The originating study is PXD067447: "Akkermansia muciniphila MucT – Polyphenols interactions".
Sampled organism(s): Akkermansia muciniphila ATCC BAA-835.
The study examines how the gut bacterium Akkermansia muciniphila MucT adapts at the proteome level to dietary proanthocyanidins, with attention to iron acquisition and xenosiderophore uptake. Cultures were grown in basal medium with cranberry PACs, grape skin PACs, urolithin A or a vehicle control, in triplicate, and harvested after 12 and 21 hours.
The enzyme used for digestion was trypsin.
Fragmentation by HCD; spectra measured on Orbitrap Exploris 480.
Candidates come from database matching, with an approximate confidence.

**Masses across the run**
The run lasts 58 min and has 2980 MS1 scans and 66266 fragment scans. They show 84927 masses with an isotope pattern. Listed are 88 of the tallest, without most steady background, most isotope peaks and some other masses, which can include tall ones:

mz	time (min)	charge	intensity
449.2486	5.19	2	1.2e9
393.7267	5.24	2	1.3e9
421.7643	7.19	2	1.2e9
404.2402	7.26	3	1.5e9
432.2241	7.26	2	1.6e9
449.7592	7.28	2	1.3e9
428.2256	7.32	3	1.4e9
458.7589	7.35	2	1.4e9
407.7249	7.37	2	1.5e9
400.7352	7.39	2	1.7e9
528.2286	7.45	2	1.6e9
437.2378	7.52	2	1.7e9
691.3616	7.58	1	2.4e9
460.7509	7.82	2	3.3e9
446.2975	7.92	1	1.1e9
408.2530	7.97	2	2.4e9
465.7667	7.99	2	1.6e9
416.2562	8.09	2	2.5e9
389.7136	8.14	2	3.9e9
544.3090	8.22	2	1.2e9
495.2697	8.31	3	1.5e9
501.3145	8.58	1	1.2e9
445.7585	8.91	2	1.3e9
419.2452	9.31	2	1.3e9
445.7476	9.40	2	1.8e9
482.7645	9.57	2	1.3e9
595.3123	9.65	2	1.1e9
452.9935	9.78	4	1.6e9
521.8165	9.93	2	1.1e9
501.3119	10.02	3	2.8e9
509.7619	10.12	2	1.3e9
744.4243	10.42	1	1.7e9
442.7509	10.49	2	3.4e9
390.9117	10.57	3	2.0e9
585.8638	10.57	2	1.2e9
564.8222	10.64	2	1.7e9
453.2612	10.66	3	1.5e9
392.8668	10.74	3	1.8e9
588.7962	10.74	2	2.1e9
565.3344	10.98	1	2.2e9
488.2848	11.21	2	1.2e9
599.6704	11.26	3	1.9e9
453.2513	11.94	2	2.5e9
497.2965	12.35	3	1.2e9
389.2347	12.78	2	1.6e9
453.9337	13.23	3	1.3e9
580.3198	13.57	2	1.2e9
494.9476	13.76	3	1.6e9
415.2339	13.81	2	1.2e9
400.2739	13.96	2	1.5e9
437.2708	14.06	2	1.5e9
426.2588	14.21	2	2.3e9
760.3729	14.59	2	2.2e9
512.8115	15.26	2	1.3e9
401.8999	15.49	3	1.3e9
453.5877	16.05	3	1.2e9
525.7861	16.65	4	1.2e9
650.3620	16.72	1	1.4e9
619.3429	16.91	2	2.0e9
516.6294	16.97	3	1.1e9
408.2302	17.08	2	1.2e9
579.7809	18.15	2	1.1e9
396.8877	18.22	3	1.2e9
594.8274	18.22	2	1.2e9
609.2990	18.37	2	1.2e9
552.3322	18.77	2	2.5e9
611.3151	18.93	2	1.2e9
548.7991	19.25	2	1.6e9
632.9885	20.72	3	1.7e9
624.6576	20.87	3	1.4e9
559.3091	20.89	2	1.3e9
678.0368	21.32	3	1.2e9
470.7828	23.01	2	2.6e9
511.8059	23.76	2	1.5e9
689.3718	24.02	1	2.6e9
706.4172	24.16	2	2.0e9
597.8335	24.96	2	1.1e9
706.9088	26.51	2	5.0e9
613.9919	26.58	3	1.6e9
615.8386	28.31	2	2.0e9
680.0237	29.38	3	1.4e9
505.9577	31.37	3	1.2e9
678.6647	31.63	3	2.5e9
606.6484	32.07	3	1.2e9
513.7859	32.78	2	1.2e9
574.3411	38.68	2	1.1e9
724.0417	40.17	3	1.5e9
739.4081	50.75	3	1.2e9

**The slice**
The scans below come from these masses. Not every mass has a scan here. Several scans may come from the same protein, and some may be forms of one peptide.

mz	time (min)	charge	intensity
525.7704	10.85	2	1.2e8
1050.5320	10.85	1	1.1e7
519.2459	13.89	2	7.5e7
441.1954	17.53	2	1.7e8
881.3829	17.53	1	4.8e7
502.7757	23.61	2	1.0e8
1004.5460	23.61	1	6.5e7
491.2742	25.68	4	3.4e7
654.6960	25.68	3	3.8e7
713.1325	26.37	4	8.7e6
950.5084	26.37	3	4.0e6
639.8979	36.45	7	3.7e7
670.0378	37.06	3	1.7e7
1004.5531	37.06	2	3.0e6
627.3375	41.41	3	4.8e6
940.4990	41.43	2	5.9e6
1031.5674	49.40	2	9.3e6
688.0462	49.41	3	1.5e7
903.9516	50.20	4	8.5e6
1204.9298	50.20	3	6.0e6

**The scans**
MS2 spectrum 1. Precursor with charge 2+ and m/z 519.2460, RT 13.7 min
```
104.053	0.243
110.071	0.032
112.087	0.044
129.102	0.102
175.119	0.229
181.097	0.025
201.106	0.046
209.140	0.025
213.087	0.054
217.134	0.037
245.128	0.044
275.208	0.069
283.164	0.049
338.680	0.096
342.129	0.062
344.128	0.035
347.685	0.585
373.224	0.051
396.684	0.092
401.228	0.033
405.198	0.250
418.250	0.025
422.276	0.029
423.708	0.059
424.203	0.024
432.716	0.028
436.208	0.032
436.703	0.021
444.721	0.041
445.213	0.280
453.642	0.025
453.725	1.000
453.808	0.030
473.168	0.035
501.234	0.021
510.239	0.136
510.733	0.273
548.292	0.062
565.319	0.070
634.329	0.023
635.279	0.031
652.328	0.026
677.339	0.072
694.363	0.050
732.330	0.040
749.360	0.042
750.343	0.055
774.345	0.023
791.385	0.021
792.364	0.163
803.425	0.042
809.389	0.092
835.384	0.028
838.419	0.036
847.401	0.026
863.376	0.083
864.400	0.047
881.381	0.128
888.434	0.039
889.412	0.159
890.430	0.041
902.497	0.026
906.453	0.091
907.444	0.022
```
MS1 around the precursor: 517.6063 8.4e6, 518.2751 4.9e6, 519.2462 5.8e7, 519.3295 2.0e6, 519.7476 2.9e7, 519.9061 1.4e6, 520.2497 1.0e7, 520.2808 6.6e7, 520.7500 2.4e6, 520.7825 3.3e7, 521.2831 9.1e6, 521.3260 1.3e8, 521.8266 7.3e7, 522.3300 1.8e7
Labelled peaks: 453.725: y7++ | 347.685: y5++ | 445.213: y7-NH3++ | 510.733: parent-NH3++ | 405.198: y6++ | 104.053: Imm-M | 175.119: y1 | 792.364: y6-NH3 | 889.412: y7-NH3 | 510.239: parent-H2O++ | 338.680: y5-H2O++ | 809.389: y6 | 396.684: y6-NH3++ | 863.376: b7 | 677.339: y5-NH3 | 565.319: y4 | 342.129: PDE internal | 548.292: y4-NH3 | 213.087: PD internal | 694.363: y5 | 283.164: y4++ | 201.106: a2 | 112.087: Imm-R-NH3 | 444.721: y7-H2O++ | 732.330: PDEFSR internal | 888.434: y7-H2O | 344.128: b3 | 473.168: b4 | 401.228: y3-NH3 | 418.250: y3 | 791.385: y6-H2O
Peptide matches:
1. MPDEFSRR [0.99]

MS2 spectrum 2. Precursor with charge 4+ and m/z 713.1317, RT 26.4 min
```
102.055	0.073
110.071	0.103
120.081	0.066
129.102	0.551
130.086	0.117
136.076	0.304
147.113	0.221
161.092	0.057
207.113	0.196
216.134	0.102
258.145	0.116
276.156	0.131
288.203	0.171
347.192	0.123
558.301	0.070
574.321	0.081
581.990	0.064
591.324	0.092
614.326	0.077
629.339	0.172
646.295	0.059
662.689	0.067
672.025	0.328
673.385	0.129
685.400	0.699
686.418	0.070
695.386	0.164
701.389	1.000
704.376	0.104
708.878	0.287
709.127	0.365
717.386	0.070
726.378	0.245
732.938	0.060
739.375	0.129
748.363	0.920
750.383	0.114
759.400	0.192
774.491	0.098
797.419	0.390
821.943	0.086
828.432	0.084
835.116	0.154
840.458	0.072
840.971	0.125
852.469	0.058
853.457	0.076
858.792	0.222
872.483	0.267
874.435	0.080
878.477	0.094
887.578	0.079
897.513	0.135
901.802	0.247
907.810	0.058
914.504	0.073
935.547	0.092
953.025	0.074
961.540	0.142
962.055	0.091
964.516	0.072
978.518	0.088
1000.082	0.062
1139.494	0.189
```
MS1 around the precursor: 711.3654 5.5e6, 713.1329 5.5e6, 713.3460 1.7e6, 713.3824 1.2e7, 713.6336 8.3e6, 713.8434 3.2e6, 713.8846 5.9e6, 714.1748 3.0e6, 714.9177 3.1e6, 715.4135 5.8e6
Labelled peaks: 701.389: y18+++ | 748.363: b6 | 129.102: y1-H2O | 797.419: b20+++ | 709.127: parent-NH3++++ iso1 | 672.025: b17+++ | 136.076: Imm-Y | 708.878: parent-NH3++++ | 901.802: b23+++ | 726.378: b18+++ | 858.792: b22+++ | 147.113: y1 | 759.400: b19+++ | 629.339: b16+++ | 835.116: b21+++ | 276.156: y2 | 673.385: y6 | 347.192: y3 | 130.086: y1-NH3 | 258.145: y2-H2O | 750.383: b12-NH3++ | 591.324: b15+++ | 828.432: b14-NH3++ | 574.321: y5 | 102.055: Imm-E | 964.516: y8 | 558.301: b14+++
Peptide matches:
1. RYELADQRRQSIVGVNQYVNLAEK [0.90]

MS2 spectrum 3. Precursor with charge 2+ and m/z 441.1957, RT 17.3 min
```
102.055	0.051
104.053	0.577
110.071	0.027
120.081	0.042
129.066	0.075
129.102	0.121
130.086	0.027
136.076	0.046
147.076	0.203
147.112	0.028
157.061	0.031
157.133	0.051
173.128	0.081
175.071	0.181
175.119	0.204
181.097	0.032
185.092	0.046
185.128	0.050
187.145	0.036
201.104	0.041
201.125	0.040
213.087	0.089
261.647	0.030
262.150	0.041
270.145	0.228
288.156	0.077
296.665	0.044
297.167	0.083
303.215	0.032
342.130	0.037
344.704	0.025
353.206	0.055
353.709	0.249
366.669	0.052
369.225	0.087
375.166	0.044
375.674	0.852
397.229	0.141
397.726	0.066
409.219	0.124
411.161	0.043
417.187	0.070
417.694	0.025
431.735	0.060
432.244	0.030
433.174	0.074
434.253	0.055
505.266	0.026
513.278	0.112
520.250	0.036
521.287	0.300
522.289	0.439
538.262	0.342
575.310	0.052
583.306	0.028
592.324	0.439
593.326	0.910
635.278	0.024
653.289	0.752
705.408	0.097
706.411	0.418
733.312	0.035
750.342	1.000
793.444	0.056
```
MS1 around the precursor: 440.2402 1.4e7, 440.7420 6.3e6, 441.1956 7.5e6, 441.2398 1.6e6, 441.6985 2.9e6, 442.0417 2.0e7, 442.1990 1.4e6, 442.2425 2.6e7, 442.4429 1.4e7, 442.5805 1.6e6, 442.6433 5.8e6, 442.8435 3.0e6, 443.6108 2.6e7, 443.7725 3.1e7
Relative to scan 1, this peptide measures about 156.10 Da lighter. Recurring here: scan 1's y1. Moved by the same mass, divided by the ion's charge: scan 1's y3 to 262.150 (y2 here), y4 to 409.219 (y3 here), y5 to 538.262 (y4 here), y6 to 653.289 (y5 here), y7++ to 375.674 (y6++ here).
Labelled peaks: 750.342: y6 | 375.674: y6++ | 653.289: y5 | 104.053: Imm-M | 538.262: y4 | 175.119: y1 | 409.219: y3 | 213.087: PD internal | 366.669: y6-H2O++ | 102.055: Imm-E | 185.092: PD-CO internal | 120.081: Imm-F | 201.104: a2 | 262.150: y2 | 342.130: PDE internal | 520.250: y4-H2O | 733.312: y6-NH3 | 635.278: y5-H2O
Peptide matches:
1. MPDEFSR [0.99]

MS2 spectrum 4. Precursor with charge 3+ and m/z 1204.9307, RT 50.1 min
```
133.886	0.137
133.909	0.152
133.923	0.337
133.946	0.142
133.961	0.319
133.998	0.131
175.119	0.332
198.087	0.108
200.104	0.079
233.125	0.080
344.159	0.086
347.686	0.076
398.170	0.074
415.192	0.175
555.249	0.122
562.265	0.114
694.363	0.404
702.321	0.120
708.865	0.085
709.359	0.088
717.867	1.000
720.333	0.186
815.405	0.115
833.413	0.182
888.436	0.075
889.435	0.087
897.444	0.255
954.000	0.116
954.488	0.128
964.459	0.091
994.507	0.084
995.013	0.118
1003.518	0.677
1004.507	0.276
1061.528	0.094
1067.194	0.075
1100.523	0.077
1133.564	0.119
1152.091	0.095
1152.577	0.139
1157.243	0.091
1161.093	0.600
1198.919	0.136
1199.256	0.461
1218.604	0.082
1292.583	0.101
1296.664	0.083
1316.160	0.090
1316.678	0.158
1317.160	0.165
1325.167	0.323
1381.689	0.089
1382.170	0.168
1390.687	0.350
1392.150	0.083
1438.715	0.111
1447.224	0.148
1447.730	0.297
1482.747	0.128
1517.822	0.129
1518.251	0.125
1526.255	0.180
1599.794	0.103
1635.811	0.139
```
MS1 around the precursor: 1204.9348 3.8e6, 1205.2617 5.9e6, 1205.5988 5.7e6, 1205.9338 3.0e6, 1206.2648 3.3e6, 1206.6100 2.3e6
Against scan 1, this peptide measures about 2575.29 Da heavier. Shared peaks include that scan's y1, y5 and y5++.
Labelled peaks: 717.867: y12++ | 1003.518: y17++ | 1161.093: y20++ | 1199.256: parent-NH3+++ | 694.363: y5 | 1390.687: y25++ | 175.119: y1 | 1325.167: y24++ | 1447.730: y26++ iso1 | 897.444: y15++ | 720.333: b8 | 833.413: b9 | 1526.255: y28++ | 415.192: b5 | 1382.170: y25-NH3++ | 1447.224: y26++ | 1152.577: y20-NH3++ | 1198.919: parent-H2O+++ | 1482.747: y27++ | 702.321: b8-H2O | 995.013: y17-NH3++ | 954.000: y16++ | 815.405: b9-H2O | 562.265: b6 | 1438.715: y26-NH3++ | 198.087: b3-H2O | 1599.794: y29++ | 1292.583: b14 | 1152.091: y20-H2O++ | 964.459: b10 | 1316.160: y24-H2O++ | 1381.689: y25-H2O++ | 709.359: y12-NH3++ | 344.159: b4 | 708.865: y12-H2O++ | 994.507: y17-H2O++ | 1296.664: y23++ | 1218.604: y21++ | 200.104: AQ internal | 347.686: y5++ | 888.436: y7-H2O | 398.170: b5-NH3
Peptide matches:
1. GSAQAFSAIMGGVDSIDVLPFDAAVRMPDEFSRR [0.90]

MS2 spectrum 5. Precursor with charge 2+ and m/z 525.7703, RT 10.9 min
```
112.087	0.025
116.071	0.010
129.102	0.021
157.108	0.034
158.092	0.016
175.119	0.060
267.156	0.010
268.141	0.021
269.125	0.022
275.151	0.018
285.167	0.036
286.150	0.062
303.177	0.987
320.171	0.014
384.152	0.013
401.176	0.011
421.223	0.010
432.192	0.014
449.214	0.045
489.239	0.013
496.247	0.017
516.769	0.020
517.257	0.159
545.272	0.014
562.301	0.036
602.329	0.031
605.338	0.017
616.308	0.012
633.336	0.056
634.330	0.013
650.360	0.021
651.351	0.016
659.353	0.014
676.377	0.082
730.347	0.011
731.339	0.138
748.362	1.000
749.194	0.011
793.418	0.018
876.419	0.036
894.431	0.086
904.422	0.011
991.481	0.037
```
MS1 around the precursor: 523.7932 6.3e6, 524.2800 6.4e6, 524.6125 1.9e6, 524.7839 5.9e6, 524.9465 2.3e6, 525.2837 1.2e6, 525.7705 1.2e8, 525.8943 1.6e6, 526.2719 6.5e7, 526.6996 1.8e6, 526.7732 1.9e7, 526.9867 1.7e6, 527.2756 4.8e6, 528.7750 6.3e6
Labelled peaks: 748.362: b6 | 303.177: y2 | 517.257: parent-NH3++ | 731.339: b6-NH3 | 894.431: y7 | 286.150: y2-NH3 | 175.119: y1 | 633.336: b5 | 449.214: b3 | 285.167: y2-H2O | 562.301: b4 | 876.419: b7 | 157.108: y1-H2O | 602.329: y5 | 112.087: Imm-R-NH3 | 516.769: parent-H2O++ | 605.338: a5 | 158.092: y1-NH3 | 432.192: b3-NH3 | 545.272: b4-NH3 | 320.171: b2 | 489.239: y4 | 616.308: b5-NH3 | 401.176: y3-NH3 | 730.347: b6-H2O | 421.223: a3
Peptide matches:
1. RYELADQR [0.99]

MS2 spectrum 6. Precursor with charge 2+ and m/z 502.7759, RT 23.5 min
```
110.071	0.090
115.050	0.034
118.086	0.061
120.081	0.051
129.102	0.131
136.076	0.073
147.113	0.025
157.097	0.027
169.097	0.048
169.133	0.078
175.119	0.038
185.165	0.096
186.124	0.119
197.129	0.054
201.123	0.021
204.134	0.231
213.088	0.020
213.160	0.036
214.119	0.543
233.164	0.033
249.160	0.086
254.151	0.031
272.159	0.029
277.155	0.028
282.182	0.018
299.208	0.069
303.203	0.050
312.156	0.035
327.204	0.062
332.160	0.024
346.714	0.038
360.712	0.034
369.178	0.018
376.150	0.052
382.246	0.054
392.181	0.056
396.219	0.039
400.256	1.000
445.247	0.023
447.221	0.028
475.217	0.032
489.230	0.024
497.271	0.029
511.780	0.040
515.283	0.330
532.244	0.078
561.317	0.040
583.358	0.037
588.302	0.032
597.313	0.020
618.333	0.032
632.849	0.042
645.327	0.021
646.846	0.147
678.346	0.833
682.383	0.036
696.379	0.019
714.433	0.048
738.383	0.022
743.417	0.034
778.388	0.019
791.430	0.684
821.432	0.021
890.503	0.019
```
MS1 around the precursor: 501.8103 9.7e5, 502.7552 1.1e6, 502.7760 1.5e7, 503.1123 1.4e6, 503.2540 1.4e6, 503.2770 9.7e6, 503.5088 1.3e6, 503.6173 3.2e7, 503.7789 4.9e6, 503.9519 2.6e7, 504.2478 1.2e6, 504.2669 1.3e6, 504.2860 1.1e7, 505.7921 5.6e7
Labelled peaks: 400.256: y4 | 678.346: y6 | 791.430: y7 | 214.119: b3 | 515.283: y5 | 204.134: y2 | 129.102: y1-H2O | 186.124: a3 | 185.165: VL-CO internal | 249.160: LY-CO internal | 169.133: PV-CO internal | 136.076: Imm-Y | 299.208: a4 | 327.204: b4 | 392.181: LYD internal | 382.246: y4-H2O | 197.129: PV internal | 376.150: YDP internal | 303.203: y3 | 396.219: y7++ | 213.160: VL internal | 312.156: DPV internal | 115.050: b2 | 475.217: YDPV internal | 254.151: PVG internal | 497.271: y5-H2O | 277.155: LY internal | 157.097: GV internal | 147.113: y1 | 213.088: DP internal | 890.503: y8 | 369.178: DPVG internal
Peptide matches:
1. GGVLYDPVGK [0.99]

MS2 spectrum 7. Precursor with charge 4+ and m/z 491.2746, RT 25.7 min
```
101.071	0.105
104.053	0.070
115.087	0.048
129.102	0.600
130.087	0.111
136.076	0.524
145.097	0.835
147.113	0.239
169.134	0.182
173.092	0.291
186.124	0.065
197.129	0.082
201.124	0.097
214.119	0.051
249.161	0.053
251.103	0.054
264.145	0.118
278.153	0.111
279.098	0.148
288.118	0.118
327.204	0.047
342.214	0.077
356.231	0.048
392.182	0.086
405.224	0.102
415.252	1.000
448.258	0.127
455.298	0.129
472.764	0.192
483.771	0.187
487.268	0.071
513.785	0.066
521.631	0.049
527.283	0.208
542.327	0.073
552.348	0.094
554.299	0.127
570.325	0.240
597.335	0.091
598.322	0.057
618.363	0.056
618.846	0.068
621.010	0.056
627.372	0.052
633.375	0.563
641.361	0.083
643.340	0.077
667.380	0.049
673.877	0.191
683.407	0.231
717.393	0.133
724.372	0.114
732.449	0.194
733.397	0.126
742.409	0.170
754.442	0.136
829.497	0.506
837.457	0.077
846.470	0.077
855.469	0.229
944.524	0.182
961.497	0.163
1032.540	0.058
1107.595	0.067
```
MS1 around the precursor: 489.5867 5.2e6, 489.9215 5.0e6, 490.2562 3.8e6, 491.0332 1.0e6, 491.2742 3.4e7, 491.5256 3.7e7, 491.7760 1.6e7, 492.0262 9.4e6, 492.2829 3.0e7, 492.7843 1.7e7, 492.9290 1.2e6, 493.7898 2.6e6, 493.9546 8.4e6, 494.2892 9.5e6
Labelled peaks: 415.252: y8++ | 145.097: a2 | 129.102: y1-H2O | 633.375: y6 | 136.076: Imm-Y | 829.497: y8 | 173.092: b2 | 147.113: y1 | 732.449: y7 | 472.764: y9++ | 169.134: PV-CO internal | 944.524: y9 | 742.409: b8 | 279.098: YD internal | 717.393: y14++ | 554.299: y10++ | 448.258: y4 | 288.118: b3 | 130.087: y1-NH3 | 278.153: y2 | 552.348: PVGKAV internal | 597.335: y17+++ | 392.182: LYD internal | 197.129: PV internal | 643.340: b7 | 342.214: KGGV internal | 104.053: Imm-M | 1107.595: y10 | 186.124: KG internal | 621.010: y18+++ | 251.103: YD-CO internal | 214.119: GGV internal | 356.231: LKGG internal | 327.204: GGVL internal
Peptide matches:
1. TADLKGGVLYDPVGKAVMK [0.99]

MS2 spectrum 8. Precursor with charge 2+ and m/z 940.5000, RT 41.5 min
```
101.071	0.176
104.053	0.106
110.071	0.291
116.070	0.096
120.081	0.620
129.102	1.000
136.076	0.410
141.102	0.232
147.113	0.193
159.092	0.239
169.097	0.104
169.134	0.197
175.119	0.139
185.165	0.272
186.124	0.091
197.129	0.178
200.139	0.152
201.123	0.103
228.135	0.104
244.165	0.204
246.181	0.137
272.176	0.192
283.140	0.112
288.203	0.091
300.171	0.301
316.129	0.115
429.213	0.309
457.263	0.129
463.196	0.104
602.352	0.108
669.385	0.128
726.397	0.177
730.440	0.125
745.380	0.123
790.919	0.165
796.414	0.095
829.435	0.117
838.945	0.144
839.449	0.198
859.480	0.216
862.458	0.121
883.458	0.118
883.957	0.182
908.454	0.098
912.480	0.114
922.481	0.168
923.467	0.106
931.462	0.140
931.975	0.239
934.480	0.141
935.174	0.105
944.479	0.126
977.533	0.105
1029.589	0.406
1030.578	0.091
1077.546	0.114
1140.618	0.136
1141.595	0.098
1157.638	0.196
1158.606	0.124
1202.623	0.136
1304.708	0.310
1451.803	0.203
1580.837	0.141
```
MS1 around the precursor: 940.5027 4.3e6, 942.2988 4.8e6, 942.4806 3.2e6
Labelled peaks: 129.102: y1-H2O | 120.081: Imm-F | 1029.589: y10 | 1304.708: y12 | 429.213: b3 | 300.171: b2 | 931.975: parent-NH3++ | 159.092: Imm-W | 859.480: y8 | 1451.803: y13 | 1157.638: y11 | 147.113: y1 | 272.176: a2 | 883.957: y15++ | 726.397: y13++ | 101.071: Imm-Q | 790.919: y14++ | 1580.837: y14 | 246.181: y2 | 1140.618: y11-NH3 | 730.440: y7 | 602.352: y6 | 463.196: WEF internal | 228.135: GGI internal
Peptide matches:
1. IWEFFQGIEKEGGIVK [0.99]

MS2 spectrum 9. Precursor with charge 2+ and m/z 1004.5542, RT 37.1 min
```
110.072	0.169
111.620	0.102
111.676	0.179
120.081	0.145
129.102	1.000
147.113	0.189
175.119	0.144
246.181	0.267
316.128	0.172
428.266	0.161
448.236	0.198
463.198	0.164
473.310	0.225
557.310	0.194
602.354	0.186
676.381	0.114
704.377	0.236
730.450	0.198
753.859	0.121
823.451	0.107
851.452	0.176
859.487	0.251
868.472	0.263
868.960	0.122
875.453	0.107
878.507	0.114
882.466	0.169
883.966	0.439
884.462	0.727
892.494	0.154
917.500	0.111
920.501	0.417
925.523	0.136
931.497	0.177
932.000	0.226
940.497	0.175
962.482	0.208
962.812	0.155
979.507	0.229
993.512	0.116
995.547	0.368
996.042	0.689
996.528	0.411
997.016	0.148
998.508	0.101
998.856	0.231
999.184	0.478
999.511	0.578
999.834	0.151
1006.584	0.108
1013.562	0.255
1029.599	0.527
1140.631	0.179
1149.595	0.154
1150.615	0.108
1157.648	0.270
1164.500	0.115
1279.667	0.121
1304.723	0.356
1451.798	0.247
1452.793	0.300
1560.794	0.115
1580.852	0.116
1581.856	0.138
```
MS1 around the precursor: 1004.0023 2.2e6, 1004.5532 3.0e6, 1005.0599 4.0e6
Against scan 8, the neutral mass is about 128.11 Da heavier. Recurring here: scan 8's y7, y8, y10, y11, y12, y13, y14 and y15++. Shifted by that mass: scan 8's b3 to 557.310 (b4 here).
Labelled peaks: 129.102: y1-H2O | 884.462: y15++ iso1 | 996.042: parent-NH3++ | 1029.599: y10 | 883.966: y15++ | 995.547: parent-H2O++ | 1304.723: y12 | 1452.793: y13 iso1 | 1157.648: y11 | 246.181: y2 | 859.487: y8 | 1451.798: y13 | 704.377: b5 | 979.507: b7 | 932.000: y16-NH3++ | 473.310: y5 | 962.482: b7-NH3 | 730.450: y7 | 557.310: b4 | 147.113: y1 | 602.354: y6 | 1140.631: y11-NH3 | 931.497: b16++ | 851.452: b6 | 940.497: y16++ | 316.128: WE internal | 463.198: WEF internal | 428.266: b3 | 1149.595: b9 | 120.081: Imm-F | 1581.856: y14 iso1 | 1580.852: y14 | 676.381: a5 | 875.453: y15-NH3++ | 823.451: a6
Peptide matches:
1. KIWEFFQGIEKEGGIVK [0.99]

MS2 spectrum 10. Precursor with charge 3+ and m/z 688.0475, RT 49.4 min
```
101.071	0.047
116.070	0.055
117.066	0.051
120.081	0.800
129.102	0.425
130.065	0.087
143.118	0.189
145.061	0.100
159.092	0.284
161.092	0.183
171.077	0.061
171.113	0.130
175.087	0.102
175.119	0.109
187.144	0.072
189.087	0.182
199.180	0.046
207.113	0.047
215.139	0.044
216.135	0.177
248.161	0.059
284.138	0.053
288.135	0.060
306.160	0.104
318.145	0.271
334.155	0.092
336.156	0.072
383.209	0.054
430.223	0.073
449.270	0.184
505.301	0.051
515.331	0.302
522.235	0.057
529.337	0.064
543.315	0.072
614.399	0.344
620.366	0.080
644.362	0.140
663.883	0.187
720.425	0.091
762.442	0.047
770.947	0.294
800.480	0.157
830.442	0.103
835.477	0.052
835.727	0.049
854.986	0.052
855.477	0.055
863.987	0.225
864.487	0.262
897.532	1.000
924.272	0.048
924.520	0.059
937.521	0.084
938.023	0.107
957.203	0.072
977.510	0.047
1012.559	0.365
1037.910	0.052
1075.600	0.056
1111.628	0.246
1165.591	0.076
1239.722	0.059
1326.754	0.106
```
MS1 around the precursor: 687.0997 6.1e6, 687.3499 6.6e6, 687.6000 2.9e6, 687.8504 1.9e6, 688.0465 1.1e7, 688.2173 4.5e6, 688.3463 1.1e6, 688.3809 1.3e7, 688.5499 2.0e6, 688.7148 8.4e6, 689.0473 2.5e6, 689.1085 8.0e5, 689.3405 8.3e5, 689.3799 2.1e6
Labelled peaks: 897.532: y7 | 120.081: Imm-F | 1012.559: y8 | 614.399: y5 | 515.331: y4 | 770.947: y13++ | 159.092: Imm-W | 318.145: b3-H2O | 864.487: y14++ iso1 | 1111.628: y9 | 863.987: y14++ | 663.883: y11++ | 449.270: y7++ | 161.092: a2 | 189.087: b2 | 216.135: SK internal | 800.480: y6 | 175.119: y1 | 938.023: y15++ iso1 | 1326.754: y11 | 306.160: FW-CO internal | 334.155: FW internal | 720.425: y12++ | 937.521: y15++ | 620.366: y10++ | 1165.591: b10 | 187.144: TL-CO internal | 336.156: b3 | 171.077: b2-H2O | 288.135: WT internal | 1239.722: y10 | 522.235: b4 | 855.477: y14-NH3++ | 383.209: PWV internal | 284.138: PW internal | 854.986: y14-H2O++ | 215.139: TL internal
Peptide matches:
1. TSFWTLSKVDPWVNLLR [0.90]

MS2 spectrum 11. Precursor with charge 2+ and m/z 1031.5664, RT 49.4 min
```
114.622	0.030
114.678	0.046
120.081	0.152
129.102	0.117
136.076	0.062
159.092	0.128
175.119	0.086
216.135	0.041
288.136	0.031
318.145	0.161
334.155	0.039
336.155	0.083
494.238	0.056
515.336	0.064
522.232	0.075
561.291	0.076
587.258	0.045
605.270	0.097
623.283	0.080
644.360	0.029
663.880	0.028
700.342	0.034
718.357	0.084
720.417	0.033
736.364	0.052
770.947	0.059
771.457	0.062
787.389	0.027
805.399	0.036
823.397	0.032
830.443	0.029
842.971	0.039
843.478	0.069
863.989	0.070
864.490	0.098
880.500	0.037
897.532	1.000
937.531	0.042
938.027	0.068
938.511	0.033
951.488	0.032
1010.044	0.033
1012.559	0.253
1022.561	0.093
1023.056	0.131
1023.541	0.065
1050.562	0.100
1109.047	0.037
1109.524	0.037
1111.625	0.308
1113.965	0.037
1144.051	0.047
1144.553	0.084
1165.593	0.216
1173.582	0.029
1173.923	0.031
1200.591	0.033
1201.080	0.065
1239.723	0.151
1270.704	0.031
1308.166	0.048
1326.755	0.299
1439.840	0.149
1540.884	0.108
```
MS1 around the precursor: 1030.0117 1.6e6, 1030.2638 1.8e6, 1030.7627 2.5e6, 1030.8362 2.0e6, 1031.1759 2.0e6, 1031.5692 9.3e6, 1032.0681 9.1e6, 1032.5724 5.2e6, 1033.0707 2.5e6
Same neutral mass as scan 10, at another charge and at about the same time. Recurring here: scan 10's y9, y10, y11, y11++, y12++, y13++, y14++ and y15++.
Labelled peaks: 897.532: y7 | 1111.625: y9 | 1326.755: y11 | 1012.559: y8 | 1165.593: b10 | 318.145: b3-H2O | 120.081: Imm-F | 1239.723: y10 | 1439.840: y12 | 1023.056: parent-NH3++ | 159.092: Imm-W | 1540.884: y13 | 1050.562: b9 | 864.490: y14++ iso1 | 605.270: b5-H2O | 1022.561: parent-H2O++ | 175.119: y1 | 718.357: b6-H2O | 336.155: b3 | 623.283: b5 | 522.232: b4 | 863.989: y14++ | 938.027: y15++ iso1 | 515.336: y4 | 770.947: y13++ | 494.238: a4 | 736.364: b6 | 937.531: y15++ | 216.135: SK internal | 334.155: FW internal | 880.500: y7-NH3 | 720.417: y12++ | 951.488: b8 | 823.397: b7 | 288.136: WT internal | 663.880: y11++
Peptide matches:
1. TSFWTLSKVDPWVNLLR [0.99]

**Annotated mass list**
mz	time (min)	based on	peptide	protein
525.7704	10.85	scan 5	RYELADQR	Methylmalonyl-CoA mutase (B2UNS9)
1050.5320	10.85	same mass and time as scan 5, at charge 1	RYELADQR	Methylmalonyl-CoA mutase (B2UNS9)
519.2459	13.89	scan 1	MPDEFSRR	Methylmalonyl-CoA mutase (B2UNS9)
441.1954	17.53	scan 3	MPDEFSR	Methylmalonyl-CoA mutase (B2UNS9)
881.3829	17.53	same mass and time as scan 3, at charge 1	MPDEFSR	Methylmalonyl-CoA mutase (B2UNS9)
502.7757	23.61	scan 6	GGVLYDPVGK	Methylmalonyl-CoA mutase (B2UNS9)
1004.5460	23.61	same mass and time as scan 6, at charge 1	GGVLYDPVGK	Methylmalonyl-CoA mutase (B2UNS9)
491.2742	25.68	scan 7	TADLKGGVLYDPVGKAVMK	Methylmalonyl-CoA mutase (B2UNS9)
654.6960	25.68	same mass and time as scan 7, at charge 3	TADLKGGVLYDPVGKAVMK	Methylmalonyl-CoA mutase (B2UNS9)
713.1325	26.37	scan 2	RYELADQRRQSIVGVNQYVNLAEK	Methylmalonyl-CoA mutase (B2UNS9)
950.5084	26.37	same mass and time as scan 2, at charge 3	RYELADQRRQSIVGVNQYVNLAEK	Methylmalonyl-CoA mutase (B2UNS9)
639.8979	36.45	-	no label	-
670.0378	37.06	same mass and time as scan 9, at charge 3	KIWEFFQGIEKEGGIVK	Methylmalonyl-CoA mutase (B2UNS9)
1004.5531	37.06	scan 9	KIWEFFQGIEKEGGIVK	Methylmalonyl-CoA mutase (B2UNS9)
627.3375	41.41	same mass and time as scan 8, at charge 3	IWEFFQGIEKEGGIVK	Methylmalonyl-CoA mutase (B2UNS9)
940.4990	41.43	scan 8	IWEFFQGIEKEGGIVK	Methylmalonyl-CoA mutase (B2UNS9)
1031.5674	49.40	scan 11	TSFWTLSKVDPWVNLLR	Methylmalonyl-CoA mutase (B2UNS9)
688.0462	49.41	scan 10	TSFWTLSKVDPWVNLLR	Methylmalonyl-CoA mutase (B2UNS9)
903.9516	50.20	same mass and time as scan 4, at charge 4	GSAQAFSAIMGGVDSIDVLPFDAAVRMPDEFSRR	Methylmalonyl-CoA mutase (B2UNS9)
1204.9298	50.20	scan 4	GSAQAFSAIMGGVDSIDVLPFDAAVRMPDEFSRR	Methylmalonyl-CoA mutase (B2UNS9)

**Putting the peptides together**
- Scans 1, 2, 3, 4, 5, 6, 7, 8, 9, 10 and 11: 10 peptides of Methylmalonyl-CoA mutase (Amuc_1984, B2UNS9). These scans cover residues 174-192, 317-367, 405-421 and 439-462 of its 684 residues.